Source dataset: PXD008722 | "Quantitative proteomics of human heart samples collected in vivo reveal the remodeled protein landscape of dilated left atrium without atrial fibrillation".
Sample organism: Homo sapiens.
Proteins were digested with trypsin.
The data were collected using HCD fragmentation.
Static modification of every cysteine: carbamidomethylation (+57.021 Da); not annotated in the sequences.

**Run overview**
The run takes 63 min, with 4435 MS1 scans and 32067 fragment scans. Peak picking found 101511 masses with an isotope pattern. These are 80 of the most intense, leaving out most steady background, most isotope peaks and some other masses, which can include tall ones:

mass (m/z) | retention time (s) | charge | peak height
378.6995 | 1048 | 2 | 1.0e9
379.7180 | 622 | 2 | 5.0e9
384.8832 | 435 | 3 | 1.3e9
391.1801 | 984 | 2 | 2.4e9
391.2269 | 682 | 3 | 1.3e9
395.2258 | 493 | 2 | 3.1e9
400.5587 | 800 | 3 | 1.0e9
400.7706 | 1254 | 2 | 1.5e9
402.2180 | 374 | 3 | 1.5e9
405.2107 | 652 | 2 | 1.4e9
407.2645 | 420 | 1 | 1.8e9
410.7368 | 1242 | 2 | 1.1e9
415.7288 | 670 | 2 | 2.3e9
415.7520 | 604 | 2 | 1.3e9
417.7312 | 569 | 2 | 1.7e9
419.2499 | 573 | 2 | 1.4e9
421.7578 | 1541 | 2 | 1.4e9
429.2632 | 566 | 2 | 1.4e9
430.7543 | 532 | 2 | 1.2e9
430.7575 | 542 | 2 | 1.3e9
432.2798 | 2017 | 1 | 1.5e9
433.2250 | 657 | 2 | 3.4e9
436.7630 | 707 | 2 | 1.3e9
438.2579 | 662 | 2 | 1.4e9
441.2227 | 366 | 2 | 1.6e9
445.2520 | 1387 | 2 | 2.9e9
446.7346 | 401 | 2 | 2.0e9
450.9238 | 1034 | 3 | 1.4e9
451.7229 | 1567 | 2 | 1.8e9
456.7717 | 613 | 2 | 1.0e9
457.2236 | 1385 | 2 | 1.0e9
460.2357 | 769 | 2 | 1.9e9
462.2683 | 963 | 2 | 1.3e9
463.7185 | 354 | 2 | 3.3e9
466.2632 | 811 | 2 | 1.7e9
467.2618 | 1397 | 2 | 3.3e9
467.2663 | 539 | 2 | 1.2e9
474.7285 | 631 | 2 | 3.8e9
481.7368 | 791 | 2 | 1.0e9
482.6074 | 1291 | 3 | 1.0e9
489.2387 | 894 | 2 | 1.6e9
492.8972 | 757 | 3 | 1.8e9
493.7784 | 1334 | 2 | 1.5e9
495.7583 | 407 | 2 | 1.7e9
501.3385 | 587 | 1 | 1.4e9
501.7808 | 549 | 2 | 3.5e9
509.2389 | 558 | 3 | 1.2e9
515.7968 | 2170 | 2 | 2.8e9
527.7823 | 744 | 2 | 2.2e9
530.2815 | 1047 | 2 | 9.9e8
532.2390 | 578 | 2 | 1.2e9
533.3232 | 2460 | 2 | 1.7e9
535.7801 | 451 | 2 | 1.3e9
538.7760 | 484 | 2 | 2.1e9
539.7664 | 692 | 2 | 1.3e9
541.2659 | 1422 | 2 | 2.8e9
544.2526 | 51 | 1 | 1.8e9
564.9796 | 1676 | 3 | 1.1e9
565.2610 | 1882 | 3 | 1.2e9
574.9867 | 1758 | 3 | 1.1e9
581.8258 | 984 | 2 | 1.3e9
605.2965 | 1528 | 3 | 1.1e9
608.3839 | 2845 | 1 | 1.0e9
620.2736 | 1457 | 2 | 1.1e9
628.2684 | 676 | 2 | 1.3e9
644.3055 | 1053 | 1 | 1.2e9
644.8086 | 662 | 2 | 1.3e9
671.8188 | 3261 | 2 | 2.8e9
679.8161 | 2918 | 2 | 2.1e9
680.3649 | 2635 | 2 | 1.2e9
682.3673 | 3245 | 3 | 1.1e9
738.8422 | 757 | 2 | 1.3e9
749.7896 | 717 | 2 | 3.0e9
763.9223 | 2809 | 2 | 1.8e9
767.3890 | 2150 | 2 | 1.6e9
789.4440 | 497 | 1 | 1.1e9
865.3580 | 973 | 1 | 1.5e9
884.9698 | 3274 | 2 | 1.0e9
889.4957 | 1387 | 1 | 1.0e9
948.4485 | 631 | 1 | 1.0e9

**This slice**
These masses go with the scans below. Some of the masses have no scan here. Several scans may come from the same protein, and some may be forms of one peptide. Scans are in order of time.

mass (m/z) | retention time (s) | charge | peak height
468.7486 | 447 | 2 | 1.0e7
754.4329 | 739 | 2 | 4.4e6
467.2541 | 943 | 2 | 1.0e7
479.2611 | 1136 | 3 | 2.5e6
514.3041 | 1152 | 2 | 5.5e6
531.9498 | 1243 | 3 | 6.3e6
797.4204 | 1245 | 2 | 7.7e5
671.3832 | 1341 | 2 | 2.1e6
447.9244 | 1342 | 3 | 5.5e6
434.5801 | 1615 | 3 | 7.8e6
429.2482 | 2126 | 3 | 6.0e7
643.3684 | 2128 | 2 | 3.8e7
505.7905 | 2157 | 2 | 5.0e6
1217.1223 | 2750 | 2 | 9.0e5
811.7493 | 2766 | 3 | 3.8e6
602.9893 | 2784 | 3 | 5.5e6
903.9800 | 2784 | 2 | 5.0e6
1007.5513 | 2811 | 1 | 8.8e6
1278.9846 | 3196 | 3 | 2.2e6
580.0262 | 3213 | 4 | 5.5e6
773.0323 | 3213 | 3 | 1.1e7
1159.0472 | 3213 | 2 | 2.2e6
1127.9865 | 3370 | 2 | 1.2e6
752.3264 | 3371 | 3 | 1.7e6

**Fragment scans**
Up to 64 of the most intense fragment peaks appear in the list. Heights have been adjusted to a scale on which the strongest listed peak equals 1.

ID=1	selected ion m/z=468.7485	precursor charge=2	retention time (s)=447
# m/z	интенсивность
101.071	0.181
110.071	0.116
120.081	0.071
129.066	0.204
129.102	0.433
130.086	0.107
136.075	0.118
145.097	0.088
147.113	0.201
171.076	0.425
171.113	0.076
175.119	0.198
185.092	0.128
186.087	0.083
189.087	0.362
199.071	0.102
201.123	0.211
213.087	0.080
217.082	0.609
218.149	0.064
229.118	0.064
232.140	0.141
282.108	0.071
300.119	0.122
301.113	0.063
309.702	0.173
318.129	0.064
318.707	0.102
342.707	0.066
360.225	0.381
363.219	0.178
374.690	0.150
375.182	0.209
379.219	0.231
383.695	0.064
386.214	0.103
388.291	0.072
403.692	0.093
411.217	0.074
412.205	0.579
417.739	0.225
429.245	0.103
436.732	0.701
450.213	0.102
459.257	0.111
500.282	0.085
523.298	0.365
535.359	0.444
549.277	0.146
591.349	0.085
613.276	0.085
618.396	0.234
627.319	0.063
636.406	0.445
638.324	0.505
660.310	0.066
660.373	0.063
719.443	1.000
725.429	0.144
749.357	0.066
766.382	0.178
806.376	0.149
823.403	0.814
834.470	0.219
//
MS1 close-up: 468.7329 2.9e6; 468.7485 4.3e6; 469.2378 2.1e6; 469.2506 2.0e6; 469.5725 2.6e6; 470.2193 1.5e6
Peak labels: y7 823.403, y7++ 412.205, y5 638.324, y4 523.298, y6-NH3++ 375.182, y1 175.119, Imm-Q 101.071, y6 766.382, y6-H2O++ 374.690, y7-NH3 806.376, y2 232.140, Imm-Y 136.075, y7-NH3++ 403.692, b2 171.113, y6-NH3 749.357, y6++ 383.695, internal GQD 301.113
Leading candidate: IGQDYKGR
Posterior probability: 99%
Protein: Versican core protein (VCAN, P13611)

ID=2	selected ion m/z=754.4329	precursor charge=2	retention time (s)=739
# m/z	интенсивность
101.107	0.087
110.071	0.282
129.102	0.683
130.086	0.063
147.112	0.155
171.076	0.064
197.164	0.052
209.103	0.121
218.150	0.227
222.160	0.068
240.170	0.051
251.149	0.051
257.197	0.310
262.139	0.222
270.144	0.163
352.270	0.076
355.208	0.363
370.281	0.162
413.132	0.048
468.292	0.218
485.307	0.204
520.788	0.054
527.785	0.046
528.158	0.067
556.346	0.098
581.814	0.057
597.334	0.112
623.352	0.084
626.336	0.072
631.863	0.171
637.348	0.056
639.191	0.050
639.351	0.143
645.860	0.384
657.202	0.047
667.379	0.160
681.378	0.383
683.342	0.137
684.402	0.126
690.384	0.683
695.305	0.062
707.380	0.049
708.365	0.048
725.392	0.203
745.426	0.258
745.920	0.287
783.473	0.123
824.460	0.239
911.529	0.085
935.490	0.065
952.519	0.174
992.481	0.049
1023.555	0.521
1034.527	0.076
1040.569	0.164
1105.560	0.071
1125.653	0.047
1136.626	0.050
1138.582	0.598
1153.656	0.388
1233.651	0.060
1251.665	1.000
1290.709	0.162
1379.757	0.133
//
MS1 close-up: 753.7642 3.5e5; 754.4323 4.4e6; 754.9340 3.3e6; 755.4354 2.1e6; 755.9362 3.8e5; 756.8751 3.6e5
Peak labels: y11 1251.665, y1-H2O 129.102, y12++ 690.384, y10 1138.582, y9 1023.555, b10 1153.656, b11++ 645.860, b12++ 681.378, y3 355.208, b2 257.197, prec-NH3++ 745.920, Imm-H 110.071, prec-H2O++ 745.426, y7 824.460, y2 218.150, y4 468.292, b4 485.307, y6 725.392, y8 952.519, b9 1040.569, b11 1290.709, b3 370.281, b6-NH3 667.379, y1 147.112, y12 1379.757, b6 684.402, b7 783.473, internal HA 209.103, y5 597.334, b5 556.346, a1 101.107, b8 911.529, b3-H2O 352.270, y11++ 626.336, y8-NH3 935.490, y1-NH3 130.086, y11-H2O 1233.651, b11-NH3++ 637.348, b9++ 520.788, b2-NH3 240.170, internal LH 251.149, b10-NH3 1136.626, y6-H2O 707.380, y6-NH3 708.365, a10 1125.653
Leading candidate: KKLDAQVQELHAK
Posterior probability: 99%
Protein: Myosin-10 (MYH10, P35580)

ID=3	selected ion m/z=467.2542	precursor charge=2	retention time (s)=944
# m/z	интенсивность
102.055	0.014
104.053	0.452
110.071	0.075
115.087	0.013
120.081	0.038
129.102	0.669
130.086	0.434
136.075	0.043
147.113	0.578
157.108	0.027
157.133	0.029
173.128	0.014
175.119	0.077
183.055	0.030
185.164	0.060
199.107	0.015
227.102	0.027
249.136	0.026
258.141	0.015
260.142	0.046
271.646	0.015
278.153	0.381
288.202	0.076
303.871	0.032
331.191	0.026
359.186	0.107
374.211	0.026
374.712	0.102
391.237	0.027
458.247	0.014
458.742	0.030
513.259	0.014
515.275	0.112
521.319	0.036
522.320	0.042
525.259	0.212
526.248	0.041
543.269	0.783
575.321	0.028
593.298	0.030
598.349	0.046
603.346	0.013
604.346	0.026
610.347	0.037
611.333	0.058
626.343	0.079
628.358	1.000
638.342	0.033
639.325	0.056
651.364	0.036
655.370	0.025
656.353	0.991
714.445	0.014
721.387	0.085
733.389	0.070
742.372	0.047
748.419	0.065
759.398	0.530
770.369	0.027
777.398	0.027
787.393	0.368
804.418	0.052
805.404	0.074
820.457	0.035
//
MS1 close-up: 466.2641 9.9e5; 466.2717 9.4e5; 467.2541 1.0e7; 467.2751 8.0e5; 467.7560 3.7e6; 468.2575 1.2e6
Peak labels: a6 628.358, b6 656.353, b5 543.269, y1-H2O 129.102, y1 147.113, a7 759.398, Imm-M 104.053, y1-NH3 130.086, y2 278.153, b7 787.393, b5-H2O 525.259, a5 515.275, b3 359.186, b6-NH3 639.325, y2-H2O 260.142, b5-NH3 526.248, b6-H2O 638.342, prec-NH3++ 458.742, y5 575.321, b7-NH3 770.369, y3 391.237, y7 777.398, y3-NH3 374.211, a3 331.191, prec-H2O++ 458.247
Leading candidate: RMAPSIMK
Posterior probability: 99%
Protein: Syntenin-1 (SDCBP, O00560)

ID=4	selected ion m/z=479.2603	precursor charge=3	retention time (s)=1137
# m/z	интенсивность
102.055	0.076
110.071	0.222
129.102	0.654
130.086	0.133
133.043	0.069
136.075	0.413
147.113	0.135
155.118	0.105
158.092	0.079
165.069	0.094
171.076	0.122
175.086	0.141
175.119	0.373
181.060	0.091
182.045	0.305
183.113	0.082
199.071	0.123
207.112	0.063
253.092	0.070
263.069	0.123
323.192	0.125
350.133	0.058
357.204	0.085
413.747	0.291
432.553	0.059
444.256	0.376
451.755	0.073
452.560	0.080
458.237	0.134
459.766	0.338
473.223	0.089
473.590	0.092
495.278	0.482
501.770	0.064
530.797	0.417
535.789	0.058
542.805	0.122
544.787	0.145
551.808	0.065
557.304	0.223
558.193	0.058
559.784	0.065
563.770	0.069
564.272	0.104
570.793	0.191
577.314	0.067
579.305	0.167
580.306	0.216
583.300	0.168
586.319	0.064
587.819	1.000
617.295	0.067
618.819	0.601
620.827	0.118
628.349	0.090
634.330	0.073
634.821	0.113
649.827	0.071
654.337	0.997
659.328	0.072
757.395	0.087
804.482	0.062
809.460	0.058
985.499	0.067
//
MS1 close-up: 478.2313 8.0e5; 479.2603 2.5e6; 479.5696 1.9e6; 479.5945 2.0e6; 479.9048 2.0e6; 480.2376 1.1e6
Peak labels: y11++ 654.337, y10++ 618.819, Imm-Y 136.075, y7++ 444.256, y1 175.119, y9++ 583.300, y5++ 323.192, y5-NH3 628.349, y6-NH3 757.395, b2-NH3 183.113, y1-NH3 158.092, Imm-E 102.055, y8-NH3 985.499, y8++ 501.770, internal AYD 350.133
Leading candidate: KAAYDIEVNTRR
Posterior probability: 99%
Protein: Flotillin-1 (FLOT1, O75955)

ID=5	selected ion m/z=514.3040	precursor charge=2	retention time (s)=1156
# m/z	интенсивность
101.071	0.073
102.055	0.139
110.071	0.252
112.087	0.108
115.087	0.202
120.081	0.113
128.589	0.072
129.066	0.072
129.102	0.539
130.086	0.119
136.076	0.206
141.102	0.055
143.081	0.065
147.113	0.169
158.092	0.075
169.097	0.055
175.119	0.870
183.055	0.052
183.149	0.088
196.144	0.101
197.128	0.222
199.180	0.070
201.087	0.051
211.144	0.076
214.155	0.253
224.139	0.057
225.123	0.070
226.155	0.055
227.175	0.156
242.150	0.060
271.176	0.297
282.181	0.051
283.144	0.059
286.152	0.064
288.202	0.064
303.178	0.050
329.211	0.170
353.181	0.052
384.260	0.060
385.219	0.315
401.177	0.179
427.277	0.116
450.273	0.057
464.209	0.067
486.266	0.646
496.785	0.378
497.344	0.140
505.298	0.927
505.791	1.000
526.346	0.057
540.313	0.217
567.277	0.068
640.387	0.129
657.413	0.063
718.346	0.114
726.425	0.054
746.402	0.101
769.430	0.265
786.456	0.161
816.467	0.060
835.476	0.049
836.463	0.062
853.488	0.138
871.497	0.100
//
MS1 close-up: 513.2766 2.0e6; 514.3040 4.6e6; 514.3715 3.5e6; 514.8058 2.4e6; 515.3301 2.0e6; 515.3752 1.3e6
Peak labels: prec-NH3++ 505.791, prec-H2O++ 505.298, y1 175.119, y6-NH3++ 385.219, y6-NH3 769.430, a2 214.155, y5++ 329.211, y6 786.456, Imm-E 102.055, b7 853.488, y5-NH3 640.387, y3-NH3 427.277, Imm-R-NH3 112.087, y1-NH3 158.092, a1 101.071, b2-NH3 225.123, b5-NH3 567.277, y5 657.413, b7-NH3 836.463, b2 242.150, y7++ 450.273, b2-H2O 224.139, y4-NH3 526.346, b3-H2O 353.181, b7-H2O 835.476
Leading candidate: QIENVLRR
Posterior probability: 95%
Protein: Eukaryotic translation initiation factor 2 subunit 2 (EIF2S2, P20042)

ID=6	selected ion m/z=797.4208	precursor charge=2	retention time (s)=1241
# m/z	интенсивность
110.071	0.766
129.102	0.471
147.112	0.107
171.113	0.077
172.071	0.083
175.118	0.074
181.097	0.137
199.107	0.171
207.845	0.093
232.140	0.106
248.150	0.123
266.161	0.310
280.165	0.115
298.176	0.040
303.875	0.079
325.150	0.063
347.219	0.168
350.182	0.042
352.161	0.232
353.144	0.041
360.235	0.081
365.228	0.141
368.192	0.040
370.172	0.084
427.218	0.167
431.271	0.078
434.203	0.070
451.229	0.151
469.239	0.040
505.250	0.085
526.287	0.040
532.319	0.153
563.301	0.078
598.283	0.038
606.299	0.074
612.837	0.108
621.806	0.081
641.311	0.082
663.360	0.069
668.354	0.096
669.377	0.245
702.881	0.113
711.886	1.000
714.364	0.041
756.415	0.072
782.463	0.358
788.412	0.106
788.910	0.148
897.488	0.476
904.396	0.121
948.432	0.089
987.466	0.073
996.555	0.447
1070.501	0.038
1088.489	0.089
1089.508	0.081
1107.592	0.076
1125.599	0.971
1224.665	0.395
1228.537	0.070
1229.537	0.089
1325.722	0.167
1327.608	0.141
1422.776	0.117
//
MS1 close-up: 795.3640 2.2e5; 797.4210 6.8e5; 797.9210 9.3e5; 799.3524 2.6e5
Peak labels: y13++ 711.886, y10 1125.599, Imm-H 110.071, y8 897.488, y9 996.555, y11 1224.665, y7 782.463, y6 669.377, b4-H2O 352.161, internal PT 199.107, internal PTVE 427.218, y12 1325.722, y5 532.319, b5-H2O 451.229, prec-NH3++ 788.910, internal PT-H2O 181.097, y13 1422.776, internal PTV-H2O 280.165, y13-H2O++ 702.881, y11++ 612.837, prec-H2O++ 788.412, y2 232.140, b4 370.172, b2 172.071, internal PTVEVD 641.311, y3 360.235, y4 431.271, y10++ 563.301, internal PT-CO 171.113, y10-H2O 1107.592, y1 175.118, y12++ 663.360, b4-NH3 353.144, internal PTV 298.176, internal PTVEV 526.287, b5 469.239, b6 598.283
Leading candidate: GNPTVEVDLHTAKGR
Posterior probability: 99%
Protein: Beta-enolase (ENO3, P13929)

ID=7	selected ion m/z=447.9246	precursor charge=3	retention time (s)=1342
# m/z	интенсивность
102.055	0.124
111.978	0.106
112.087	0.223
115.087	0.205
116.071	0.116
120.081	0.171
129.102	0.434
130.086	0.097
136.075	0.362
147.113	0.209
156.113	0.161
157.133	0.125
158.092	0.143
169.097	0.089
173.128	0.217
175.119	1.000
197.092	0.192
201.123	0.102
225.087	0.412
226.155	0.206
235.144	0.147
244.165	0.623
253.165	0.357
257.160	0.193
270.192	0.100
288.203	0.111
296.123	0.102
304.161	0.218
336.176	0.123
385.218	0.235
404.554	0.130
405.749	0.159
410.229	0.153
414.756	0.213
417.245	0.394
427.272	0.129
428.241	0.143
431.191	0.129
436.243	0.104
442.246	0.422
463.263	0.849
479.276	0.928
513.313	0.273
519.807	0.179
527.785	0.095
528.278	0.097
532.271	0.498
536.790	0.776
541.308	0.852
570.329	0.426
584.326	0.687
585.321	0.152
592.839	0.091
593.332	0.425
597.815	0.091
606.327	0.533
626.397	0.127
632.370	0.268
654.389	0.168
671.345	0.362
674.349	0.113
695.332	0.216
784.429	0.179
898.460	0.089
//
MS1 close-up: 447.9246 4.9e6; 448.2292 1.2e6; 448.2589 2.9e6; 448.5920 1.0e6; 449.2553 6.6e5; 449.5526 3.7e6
Peak labels: y1 175.119, y8++ 479.276, b5 541.308, b8++ 463.263, y9++ 536.790, b10++ 584.326, y10-NH3++ 606.327, y4 532.271, y3 417.245, y5-NH3 671.345, b2-NH3 253.165, a5 513.313, b3 385.218, Imm-R-NH3 112.087, y2 304.161, b9++ 519.807, y6-NH3 784.429, b6 654.389, b7++ 405.749, y10+++ 410.229, y1-NH3 158.092, a6 626.397, Imm-E 102.055, y5-NH3++ 336.176, b2 270.192, y9-NH3++ 528.278, y9-H2O++ 527.785
Leading candidate: LRDGVIRDIER
Posterior probability: 99%
Protein: Protein PET117 homolog, mitochondrial (PET117, Q6UWS5)

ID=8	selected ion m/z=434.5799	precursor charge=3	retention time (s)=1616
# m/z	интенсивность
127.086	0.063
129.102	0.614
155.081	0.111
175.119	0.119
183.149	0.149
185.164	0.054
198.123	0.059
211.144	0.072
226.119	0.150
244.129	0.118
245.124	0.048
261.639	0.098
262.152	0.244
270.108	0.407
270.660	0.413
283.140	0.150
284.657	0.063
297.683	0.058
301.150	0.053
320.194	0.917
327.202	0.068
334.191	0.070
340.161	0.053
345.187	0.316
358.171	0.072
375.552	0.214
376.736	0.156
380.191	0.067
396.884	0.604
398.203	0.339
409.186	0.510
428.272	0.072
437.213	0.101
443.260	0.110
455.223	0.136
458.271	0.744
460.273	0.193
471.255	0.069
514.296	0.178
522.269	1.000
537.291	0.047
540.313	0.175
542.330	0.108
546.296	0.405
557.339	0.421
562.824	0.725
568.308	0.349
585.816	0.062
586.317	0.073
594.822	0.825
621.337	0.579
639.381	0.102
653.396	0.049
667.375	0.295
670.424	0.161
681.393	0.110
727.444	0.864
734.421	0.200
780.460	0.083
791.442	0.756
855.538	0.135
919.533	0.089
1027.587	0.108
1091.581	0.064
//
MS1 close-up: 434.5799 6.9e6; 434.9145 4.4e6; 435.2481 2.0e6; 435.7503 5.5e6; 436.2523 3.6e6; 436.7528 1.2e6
Peak labels: y4 522.269, y7-CH4SO 727.444, y11++ 594.822, y7 791.442, y4-CH4SO 458.271, y11-CH4SO++ 562.824, y11+++ 396.884, y5 621.337, y3 409.186, y5-CH4SO 557.339, internal PGD 270.108, y10++ 546.296, b6 568.308, internal PGDK 398.203, y3-CH4SO 345.187, y2 262.152, y6 734.421, y8++ 460.273, y10-CH4SO++ 514.296, a6 540.313, y6-CH4SO 670.424, a2 183.149, internal PGDKG 455.223, y8-CH4SO 855.538, y1 175.119, b7 681.393, y10-CH4SO 1027.587, y4++ 261.639, y8 919.533, b8 780.460, y11-H2O++ isotope 586.317, y8-CH4SO++ 428.272, internal GDKG 358.171, b2 211.144, y10 1091.581, b6++ 284.657, y11-H2O++ 585.816, internal GDK 301.150, a7 653.396, y2-NH3 245.124, y10-H2O++ 537.291
Leading candidate: LPGDKGLVLM(ox)SR
Posterior probability: 99%
Protein: Calnexin (CANX, P27824)

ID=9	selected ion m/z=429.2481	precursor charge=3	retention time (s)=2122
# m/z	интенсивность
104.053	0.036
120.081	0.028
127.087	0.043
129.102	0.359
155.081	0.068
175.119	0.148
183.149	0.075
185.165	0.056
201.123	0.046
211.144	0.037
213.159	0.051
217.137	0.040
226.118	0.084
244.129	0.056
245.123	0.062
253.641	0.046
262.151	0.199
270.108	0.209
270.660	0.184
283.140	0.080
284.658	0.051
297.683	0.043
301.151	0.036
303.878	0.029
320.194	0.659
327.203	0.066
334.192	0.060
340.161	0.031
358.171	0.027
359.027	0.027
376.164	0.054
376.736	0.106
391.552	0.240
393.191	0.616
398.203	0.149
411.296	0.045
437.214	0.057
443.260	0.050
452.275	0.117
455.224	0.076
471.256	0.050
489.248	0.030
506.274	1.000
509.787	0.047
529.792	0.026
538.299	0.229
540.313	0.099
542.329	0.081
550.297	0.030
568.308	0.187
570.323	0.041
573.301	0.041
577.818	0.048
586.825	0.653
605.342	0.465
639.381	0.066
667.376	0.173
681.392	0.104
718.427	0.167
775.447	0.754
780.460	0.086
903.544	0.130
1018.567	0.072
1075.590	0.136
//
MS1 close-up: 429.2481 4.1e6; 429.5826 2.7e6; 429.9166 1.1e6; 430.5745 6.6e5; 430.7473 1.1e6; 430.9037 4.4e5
Compared with scan 8, the neutral mass is about 16.00 Da lighter. Recurring here: that scan's b2, b6, b6++, b7, b8, y1 and y2. Shifted by that mass, divided by the ion's charge: scan 8's y3 to 393.191, y4 to 506.274, y4++ to 253.641, y5 to 605.342, y6 to 718.427.
Peak labels: y4 506.274, y7 775.447, y11++ 586.825, y3 393.191, y5 605.342, y11+++ 391.552, y10++ 538.299, internal PGD 270.108, y2 262.151, b6 568.308, y6 718.427, internal PGDK 398.203, y1 175.119, y10 1075.590, y8 903.544, y8++ 452.275, b7 681.392, a6 540.313, b8 780.460, internal PGDKG 455.224, a2 183.149, y9 1018.567, internal PG 155.081, y2-NH3 245.123, internal LV-CO 185.165, internal DK 244.129, y3-NH3 376.164, b6++ 284.658, internal LV 213.159, y11-H2O++ 577.818, y9++ 509.787, y4++ 253.641, internal PG-CO 127.087, b2 211.144, internal GDK 301.151, Imm-M 104.053, y4-NH3 489.248, b6-H2O 550.297, internal GDKG 358.171
Leading candidate: LPGDKGLVLMSR
Posterior probability: 99%
Protein: Calnexin (CANX, P27824)

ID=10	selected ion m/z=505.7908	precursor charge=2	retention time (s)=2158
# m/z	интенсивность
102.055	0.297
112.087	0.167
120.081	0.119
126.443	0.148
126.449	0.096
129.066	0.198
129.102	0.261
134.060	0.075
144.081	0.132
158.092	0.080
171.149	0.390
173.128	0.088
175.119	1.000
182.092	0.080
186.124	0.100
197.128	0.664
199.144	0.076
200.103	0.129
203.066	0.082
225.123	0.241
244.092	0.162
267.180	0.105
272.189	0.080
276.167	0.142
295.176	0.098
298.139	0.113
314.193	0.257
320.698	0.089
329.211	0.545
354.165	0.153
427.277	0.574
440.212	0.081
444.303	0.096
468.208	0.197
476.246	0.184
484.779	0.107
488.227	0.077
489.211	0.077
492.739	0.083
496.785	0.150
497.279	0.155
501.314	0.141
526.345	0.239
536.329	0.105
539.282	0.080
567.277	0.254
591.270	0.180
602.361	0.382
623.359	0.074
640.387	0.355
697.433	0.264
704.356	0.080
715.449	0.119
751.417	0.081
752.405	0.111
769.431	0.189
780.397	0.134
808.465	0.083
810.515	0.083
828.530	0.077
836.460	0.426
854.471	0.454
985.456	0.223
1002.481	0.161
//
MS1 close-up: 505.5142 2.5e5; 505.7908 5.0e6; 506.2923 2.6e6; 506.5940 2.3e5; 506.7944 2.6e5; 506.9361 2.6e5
Compared with scan 5, this peptide measures about 17.03 Da lighter. Shared peaks include that scan's y1 and y5++. Moved by the same mass: scan 5's b2 to 225.123, b7 to 836.460.
Peak labels: y1 175.119, a2 197.128, y3-NH3 427.277, y5++ 329.211, b7 836.460, y5-NH3 640.387, Imm-E 102.055, y2-NH3 314.193, b5 567.277, b2 225.123, y4-NH3 526.345, b4 468.208, y6-NH3 769.431, Imm-R-NH3 112.087, internal EN 244.092, prec-NH3++ 497.279, b3 354.165, prec-H2O++ 496.785, y3 444.303, y5-NH3++ 320.698, a7 808.465, a4 440.212, y1-NH3 158.092, a5 539.282, y4++ 272.189
Leading candidate: (pyro)-QIENVLRR
Posterior probability: 99%
Protein: Eukaryotic translation initiation factor 2 subunit 2 (EIF2S2, P20042)

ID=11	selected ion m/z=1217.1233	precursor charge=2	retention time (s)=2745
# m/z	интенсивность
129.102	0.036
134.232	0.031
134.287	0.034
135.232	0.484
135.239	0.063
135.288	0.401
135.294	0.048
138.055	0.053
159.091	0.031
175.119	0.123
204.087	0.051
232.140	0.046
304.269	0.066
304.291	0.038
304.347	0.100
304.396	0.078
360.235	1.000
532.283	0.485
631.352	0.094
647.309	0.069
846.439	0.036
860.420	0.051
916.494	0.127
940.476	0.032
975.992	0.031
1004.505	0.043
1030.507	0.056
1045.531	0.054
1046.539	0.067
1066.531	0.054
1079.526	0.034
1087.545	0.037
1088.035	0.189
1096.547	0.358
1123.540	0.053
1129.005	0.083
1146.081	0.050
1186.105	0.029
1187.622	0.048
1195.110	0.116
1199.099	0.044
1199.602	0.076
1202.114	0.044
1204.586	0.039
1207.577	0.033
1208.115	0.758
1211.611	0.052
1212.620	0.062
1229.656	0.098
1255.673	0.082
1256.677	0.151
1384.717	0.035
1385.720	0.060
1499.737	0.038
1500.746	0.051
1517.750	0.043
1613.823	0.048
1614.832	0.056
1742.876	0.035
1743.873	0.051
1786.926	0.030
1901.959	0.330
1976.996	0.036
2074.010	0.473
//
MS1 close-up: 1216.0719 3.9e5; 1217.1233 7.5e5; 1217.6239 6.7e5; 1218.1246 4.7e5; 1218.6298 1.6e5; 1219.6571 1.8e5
Peak labels: y3 360.235, prec-H2O++ 1208.115, y5 532.283, b21 2074.010, y21++ 1096.547, b19 1901.959, y21-NH3++ 1088.035, y8 916.494, y1 175.119, y11 1229.656, y6 647.309, y9 isotope 1046.539, y11-NH3 1212.620, y9 1045.531, b16-H2O isotope 1500.746, y22++ 1146.081, y2 232.140, y19++ 1004.505, b16 1517.750, b13 1204.586, b16-H2O 1499.737, y21-H2O++ 1087.545, y15++ 846.439, y17++ 940.476, y18++ 975.992, b18 1786.926
Leading candidate: AAVPSGASTGIYEALELRDGDKGR
Posterior probability: 99%
Protein: Beta-enolase (ENO3, P13929)

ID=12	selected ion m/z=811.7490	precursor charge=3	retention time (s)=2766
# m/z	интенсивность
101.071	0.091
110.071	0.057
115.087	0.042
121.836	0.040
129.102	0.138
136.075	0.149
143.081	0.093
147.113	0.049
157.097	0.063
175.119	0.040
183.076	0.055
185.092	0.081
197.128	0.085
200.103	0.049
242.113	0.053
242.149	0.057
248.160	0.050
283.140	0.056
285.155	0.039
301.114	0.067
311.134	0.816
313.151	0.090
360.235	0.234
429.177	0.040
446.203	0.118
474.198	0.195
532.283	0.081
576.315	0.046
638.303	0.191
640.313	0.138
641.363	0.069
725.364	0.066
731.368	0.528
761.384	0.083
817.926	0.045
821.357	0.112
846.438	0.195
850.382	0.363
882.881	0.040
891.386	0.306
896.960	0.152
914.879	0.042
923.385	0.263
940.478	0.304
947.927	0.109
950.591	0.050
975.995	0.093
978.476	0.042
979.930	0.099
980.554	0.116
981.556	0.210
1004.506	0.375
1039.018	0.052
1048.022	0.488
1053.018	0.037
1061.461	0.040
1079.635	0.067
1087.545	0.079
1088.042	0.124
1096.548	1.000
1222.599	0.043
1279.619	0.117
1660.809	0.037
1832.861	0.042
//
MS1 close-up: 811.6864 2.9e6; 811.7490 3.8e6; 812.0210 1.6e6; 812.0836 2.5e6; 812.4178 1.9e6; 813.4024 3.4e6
The same neutral mass as scan 11, at another charge and at about the same time. The peaks in common include that scan's y1, y3, y5, y15++, y17++, y18++, y19++ and y21++.
Peak labels: y21++ 1096.548, y21+++ 731.368, y20++ 1048.022, y19++ 1004.506, y17++ 940.478, y3 360.235, y15++ 846.438, y16++ 896.960, Imm-Y 136.075, y21-NH3++ 1088.042, y18++ 975.995, b2 143.081, internal PSGA 313.151, internal VP 197.128, y13++ 761.384, y5 532.283, internal PS 185.092, y21-H2O++ 1087.545, internal PS-CO 157.097, b3 242.149, internal PSG 242.113, y20-H2O++ 1039.018, y14++ 817.926, a2 115.087, y1 175.119
Leading candidate: AAVPSGASTGIYEALELRDGDKGR
Posterior probability: 99%
Protein: Beta-enolase (ENO3, P13929)

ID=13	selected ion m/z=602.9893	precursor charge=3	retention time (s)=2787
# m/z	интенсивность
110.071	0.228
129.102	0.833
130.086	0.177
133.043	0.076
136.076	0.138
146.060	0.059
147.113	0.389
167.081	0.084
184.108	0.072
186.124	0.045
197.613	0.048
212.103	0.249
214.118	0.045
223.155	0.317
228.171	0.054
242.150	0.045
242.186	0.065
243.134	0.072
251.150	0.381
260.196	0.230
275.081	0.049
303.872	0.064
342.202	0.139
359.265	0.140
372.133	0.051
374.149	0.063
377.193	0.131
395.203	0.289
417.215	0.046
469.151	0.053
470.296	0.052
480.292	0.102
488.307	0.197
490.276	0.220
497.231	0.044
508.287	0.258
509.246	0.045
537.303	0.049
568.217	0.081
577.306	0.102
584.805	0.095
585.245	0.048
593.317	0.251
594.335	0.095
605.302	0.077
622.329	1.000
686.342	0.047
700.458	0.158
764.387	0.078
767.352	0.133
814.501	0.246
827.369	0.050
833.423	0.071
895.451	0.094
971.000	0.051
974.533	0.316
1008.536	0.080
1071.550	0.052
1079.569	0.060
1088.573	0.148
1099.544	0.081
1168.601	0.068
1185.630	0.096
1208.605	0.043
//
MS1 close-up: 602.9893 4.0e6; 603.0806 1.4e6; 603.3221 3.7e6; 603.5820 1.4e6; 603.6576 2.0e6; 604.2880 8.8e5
Peak labels: b6 622.329, y1-H2O 129.102, y1 147.113, b2 251.150, a2 223.155, y8 974.533, b4 395.203, b5 508.287, y10++ 593.317, internal NP 212.103, y7 814.501, y2 260.196, Imm-H 110.071, b5-H2O 490.276, y4 488.307, y1-NH3 130.086, y6 700.458, y9 1088.573, y3 359.265, internal VLE 342.202, b4-H2O 377.193, a5 480.292, y10 1185.630, y10-NH3++ 584.805, a6 594.335, b6-NH3 605.302, Imm-C(cam) 133.043, internal NP-CO 184.108, internal LE 243.134, b8 833.423, y10-NH3 1168.601, y2-H2O 242.186, internal CNV 374.149, y9-NH3 1071.550, y4-H2O 470.296, internal PNC 372.133, internal NC 275.081, internal PNCNV 585.245, b8++ 417.215, internal NV 214.118, internal NV-CO 186.124, b9++ 497.231
Leading candidate: HIGSINPNCNVLEVIK
Posterior probability: 99%
Protein: [Pyruvate dehydrogenase (acetyl-transferring)] kinase isozyme 1, mitochondrial (PDK1, Q15118)

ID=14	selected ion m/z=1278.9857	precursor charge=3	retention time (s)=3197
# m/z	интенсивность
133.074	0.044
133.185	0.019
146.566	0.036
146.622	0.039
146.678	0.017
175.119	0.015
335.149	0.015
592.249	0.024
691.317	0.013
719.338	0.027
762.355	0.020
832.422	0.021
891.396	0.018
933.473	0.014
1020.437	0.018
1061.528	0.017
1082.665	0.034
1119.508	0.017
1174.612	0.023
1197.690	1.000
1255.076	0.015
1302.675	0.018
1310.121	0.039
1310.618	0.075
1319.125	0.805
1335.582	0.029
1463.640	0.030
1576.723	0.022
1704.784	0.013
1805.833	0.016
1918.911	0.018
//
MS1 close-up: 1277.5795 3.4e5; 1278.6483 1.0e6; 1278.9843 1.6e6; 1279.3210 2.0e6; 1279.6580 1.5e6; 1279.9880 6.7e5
Peak labels: -
Leading candidate: unassigned

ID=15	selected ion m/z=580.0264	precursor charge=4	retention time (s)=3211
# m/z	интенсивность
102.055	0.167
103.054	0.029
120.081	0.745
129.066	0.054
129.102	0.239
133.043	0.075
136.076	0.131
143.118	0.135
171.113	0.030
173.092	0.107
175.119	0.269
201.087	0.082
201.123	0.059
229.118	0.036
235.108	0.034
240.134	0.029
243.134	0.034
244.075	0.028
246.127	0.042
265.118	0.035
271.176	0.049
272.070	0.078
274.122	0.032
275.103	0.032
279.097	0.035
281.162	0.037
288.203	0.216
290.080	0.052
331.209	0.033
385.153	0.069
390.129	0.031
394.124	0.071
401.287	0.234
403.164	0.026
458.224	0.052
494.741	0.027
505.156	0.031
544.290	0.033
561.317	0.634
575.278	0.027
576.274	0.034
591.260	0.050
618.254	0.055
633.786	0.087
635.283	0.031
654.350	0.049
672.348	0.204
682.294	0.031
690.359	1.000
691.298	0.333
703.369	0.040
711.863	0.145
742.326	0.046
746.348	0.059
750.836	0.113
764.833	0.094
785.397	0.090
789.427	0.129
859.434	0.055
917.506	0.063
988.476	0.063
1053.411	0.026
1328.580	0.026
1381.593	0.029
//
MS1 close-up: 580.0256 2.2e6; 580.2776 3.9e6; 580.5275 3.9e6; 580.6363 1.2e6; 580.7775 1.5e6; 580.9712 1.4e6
Peak labels: y5 690.359, Imm-F 120.081, y4 561.317, b11++ 691.298, y1 175.119, y3 401.287, y2 288.203, y5-H2O 672.348, Imm-E 102.055, Imm-Y 136.076, y6 789.427, a2 173.092, b12++ 764.833, b10++ 633.786, b2 201.087, internal EC-H2O 272.070, Imm-C(cam) 133.043, internal YDD 394.124, internal ECL-H2O 385.153, b8 988.476, internal VE-CO 201.123, b6 746.348, b5 618.254, b7 859.434, b4 458.224, internal EC 290.080, y2-NH3 271.176, internal CL-CO 246.127, y4++ 281.162, internal VE 229.118, internal YD 279.097, b9++ 576.274, internal IE 243.134, y4-NH3 544.290, internal CL 274.122, b11-H2O++ 682.294, b11 1381.593, b8++ 494.741, internal ECL 403.164
Leading candidate: AEKECKIEYDDFVECLLR
Posterior probability: 99%
Protein: NADH dehydrogenase [ubiquinone] iron-sulfur protein 5 (NDUFS5, O43920)

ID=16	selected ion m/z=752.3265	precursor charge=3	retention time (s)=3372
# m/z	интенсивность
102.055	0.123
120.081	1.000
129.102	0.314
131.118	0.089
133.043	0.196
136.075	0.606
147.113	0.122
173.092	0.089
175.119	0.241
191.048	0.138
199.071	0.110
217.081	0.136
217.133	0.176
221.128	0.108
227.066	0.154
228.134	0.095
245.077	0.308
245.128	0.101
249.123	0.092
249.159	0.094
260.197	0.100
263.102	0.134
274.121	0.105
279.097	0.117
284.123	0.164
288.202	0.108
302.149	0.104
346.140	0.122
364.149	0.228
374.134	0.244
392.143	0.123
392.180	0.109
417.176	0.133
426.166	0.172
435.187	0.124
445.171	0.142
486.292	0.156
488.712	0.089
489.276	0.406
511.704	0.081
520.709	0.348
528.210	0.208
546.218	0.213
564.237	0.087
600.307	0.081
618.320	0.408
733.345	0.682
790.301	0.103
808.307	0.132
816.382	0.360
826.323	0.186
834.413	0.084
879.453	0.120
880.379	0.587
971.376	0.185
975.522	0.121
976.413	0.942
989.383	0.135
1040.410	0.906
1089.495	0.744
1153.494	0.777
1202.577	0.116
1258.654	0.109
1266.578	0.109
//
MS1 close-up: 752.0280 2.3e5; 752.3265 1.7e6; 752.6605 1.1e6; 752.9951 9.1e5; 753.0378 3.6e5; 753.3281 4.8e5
Peak labels: Imm-F 120.081, y8-CH4SO 976.413, y8 1040.410, y9 1153.494, y9-CH4SO 1089.495, y6 733.345, Imm-Y 136.075, y7 880.379, y5 618.320, y4 489.276, y7-CH4SO 816.382, y8++ 520.709, b2 245.077, b3-H2O 374.134, y1 175.119, a3 364.149, b5-H2O 546.218, Imm-C(cam) 133.043, b7 826.323, b8-H2O 971.376, internal FDY 426.166, b2-H2O 227.066, b4-H2O 445.171, a2 217.081, b8 989.383, internal DF 263.102, b7-H2O 808.307, internal DFAT 435.187, a1 102.055, b3 392.143, internal DY 279.097, y10-CH4SO 1202.577, internal DYI 392.180, y10 1266.578, internal TF-CO 221.128, y2 288.202, internal LC 274.121, internal NL 228.134, internal TF 249.123, internal AT 173.092, y8-CH4SO++ 488.712, y8-H2O++ 511.704, y5-H2O 600.307
Leading candidate: EDFATFDYILCM(ox)DESNLR
Posterior probability: 99%
Protein: Low molecular weight phosphotyrosine protein phosphatase (ACP1, P24666)

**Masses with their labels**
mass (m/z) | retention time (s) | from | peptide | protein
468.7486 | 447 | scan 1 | IGQDYKGR | VCAN
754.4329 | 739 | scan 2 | KKLDAQVQELHAK | MYH10
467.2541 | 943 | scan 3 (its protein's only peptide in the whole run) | RMAPSIMK | SDCBP (rests on one peptide)
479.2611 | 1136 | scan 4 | KAAYDIEVNTRR | FLOT1
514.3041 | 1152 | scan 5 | QIENVLRR | EIF2S2
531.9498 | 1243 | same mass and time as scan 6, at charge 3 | GNPTVEVDLHTAKGR | ENO3
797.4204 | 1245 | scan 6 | GNPTVEVDLHTAKGR | ENO3
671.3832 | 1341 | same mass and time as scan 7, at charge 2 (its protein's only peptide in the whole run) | LRDGVIRDIER | PET117 (rests on one peptide)
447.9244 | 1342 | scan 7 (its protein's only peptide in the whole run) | LRDGVIRDIER | PET117 (rests on one peptide)
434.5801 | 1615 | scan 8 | LPGDKGLVLM(ox)SR | CANX
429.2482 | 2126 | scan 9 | LPGDKGLVLMSR | CANX
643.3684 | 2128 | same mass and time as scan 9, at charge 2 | LPGDKGLVLMSR | CANX
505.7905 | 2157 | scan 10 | (pyro)-QIENVLRR | EIF2S2
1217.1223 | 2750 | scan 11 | AAVPSGASTGIYEALELRDGDKGR | ENO3
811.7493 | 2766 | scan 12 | AAVPSGASTGIYEALELRDGDKGR | ENO3
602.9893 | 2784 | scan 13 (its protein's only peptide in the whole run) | HIGSINPNCNVLEVIK | PDK1 (rests on one peptide)
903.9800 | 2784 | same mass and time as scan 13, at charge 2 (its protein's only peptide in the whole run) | HIGSINPNCNVLEVIK | PDK1 (rests on one peptide)
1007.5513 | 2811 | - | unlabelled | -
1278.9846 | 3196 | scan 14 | unlabelled | -
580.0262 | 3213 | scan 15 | AEKECKIEYDDFVECLLR | NDUFS5
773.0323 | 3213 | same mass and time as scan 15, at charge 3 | AEKECKIEYDDFVECLLR | NDUFS5
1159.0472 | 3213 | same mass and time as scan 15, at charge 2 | AEKECKIEYDDFVECLLR | NDUFS5
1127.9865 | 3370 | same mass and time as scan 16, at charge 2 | EDFATFDYILCM(ox)DESNLR | ACP1
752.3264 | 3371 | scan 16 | EDFATFDYILCM(ox)DESNLR | ACP1

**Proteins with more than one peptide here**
- Scans 6, 11 and 12: 2 peptides of Beta-enolase (ENO3, P13929). These scans cover residues 16-30 and 33-56 of its 434 residues.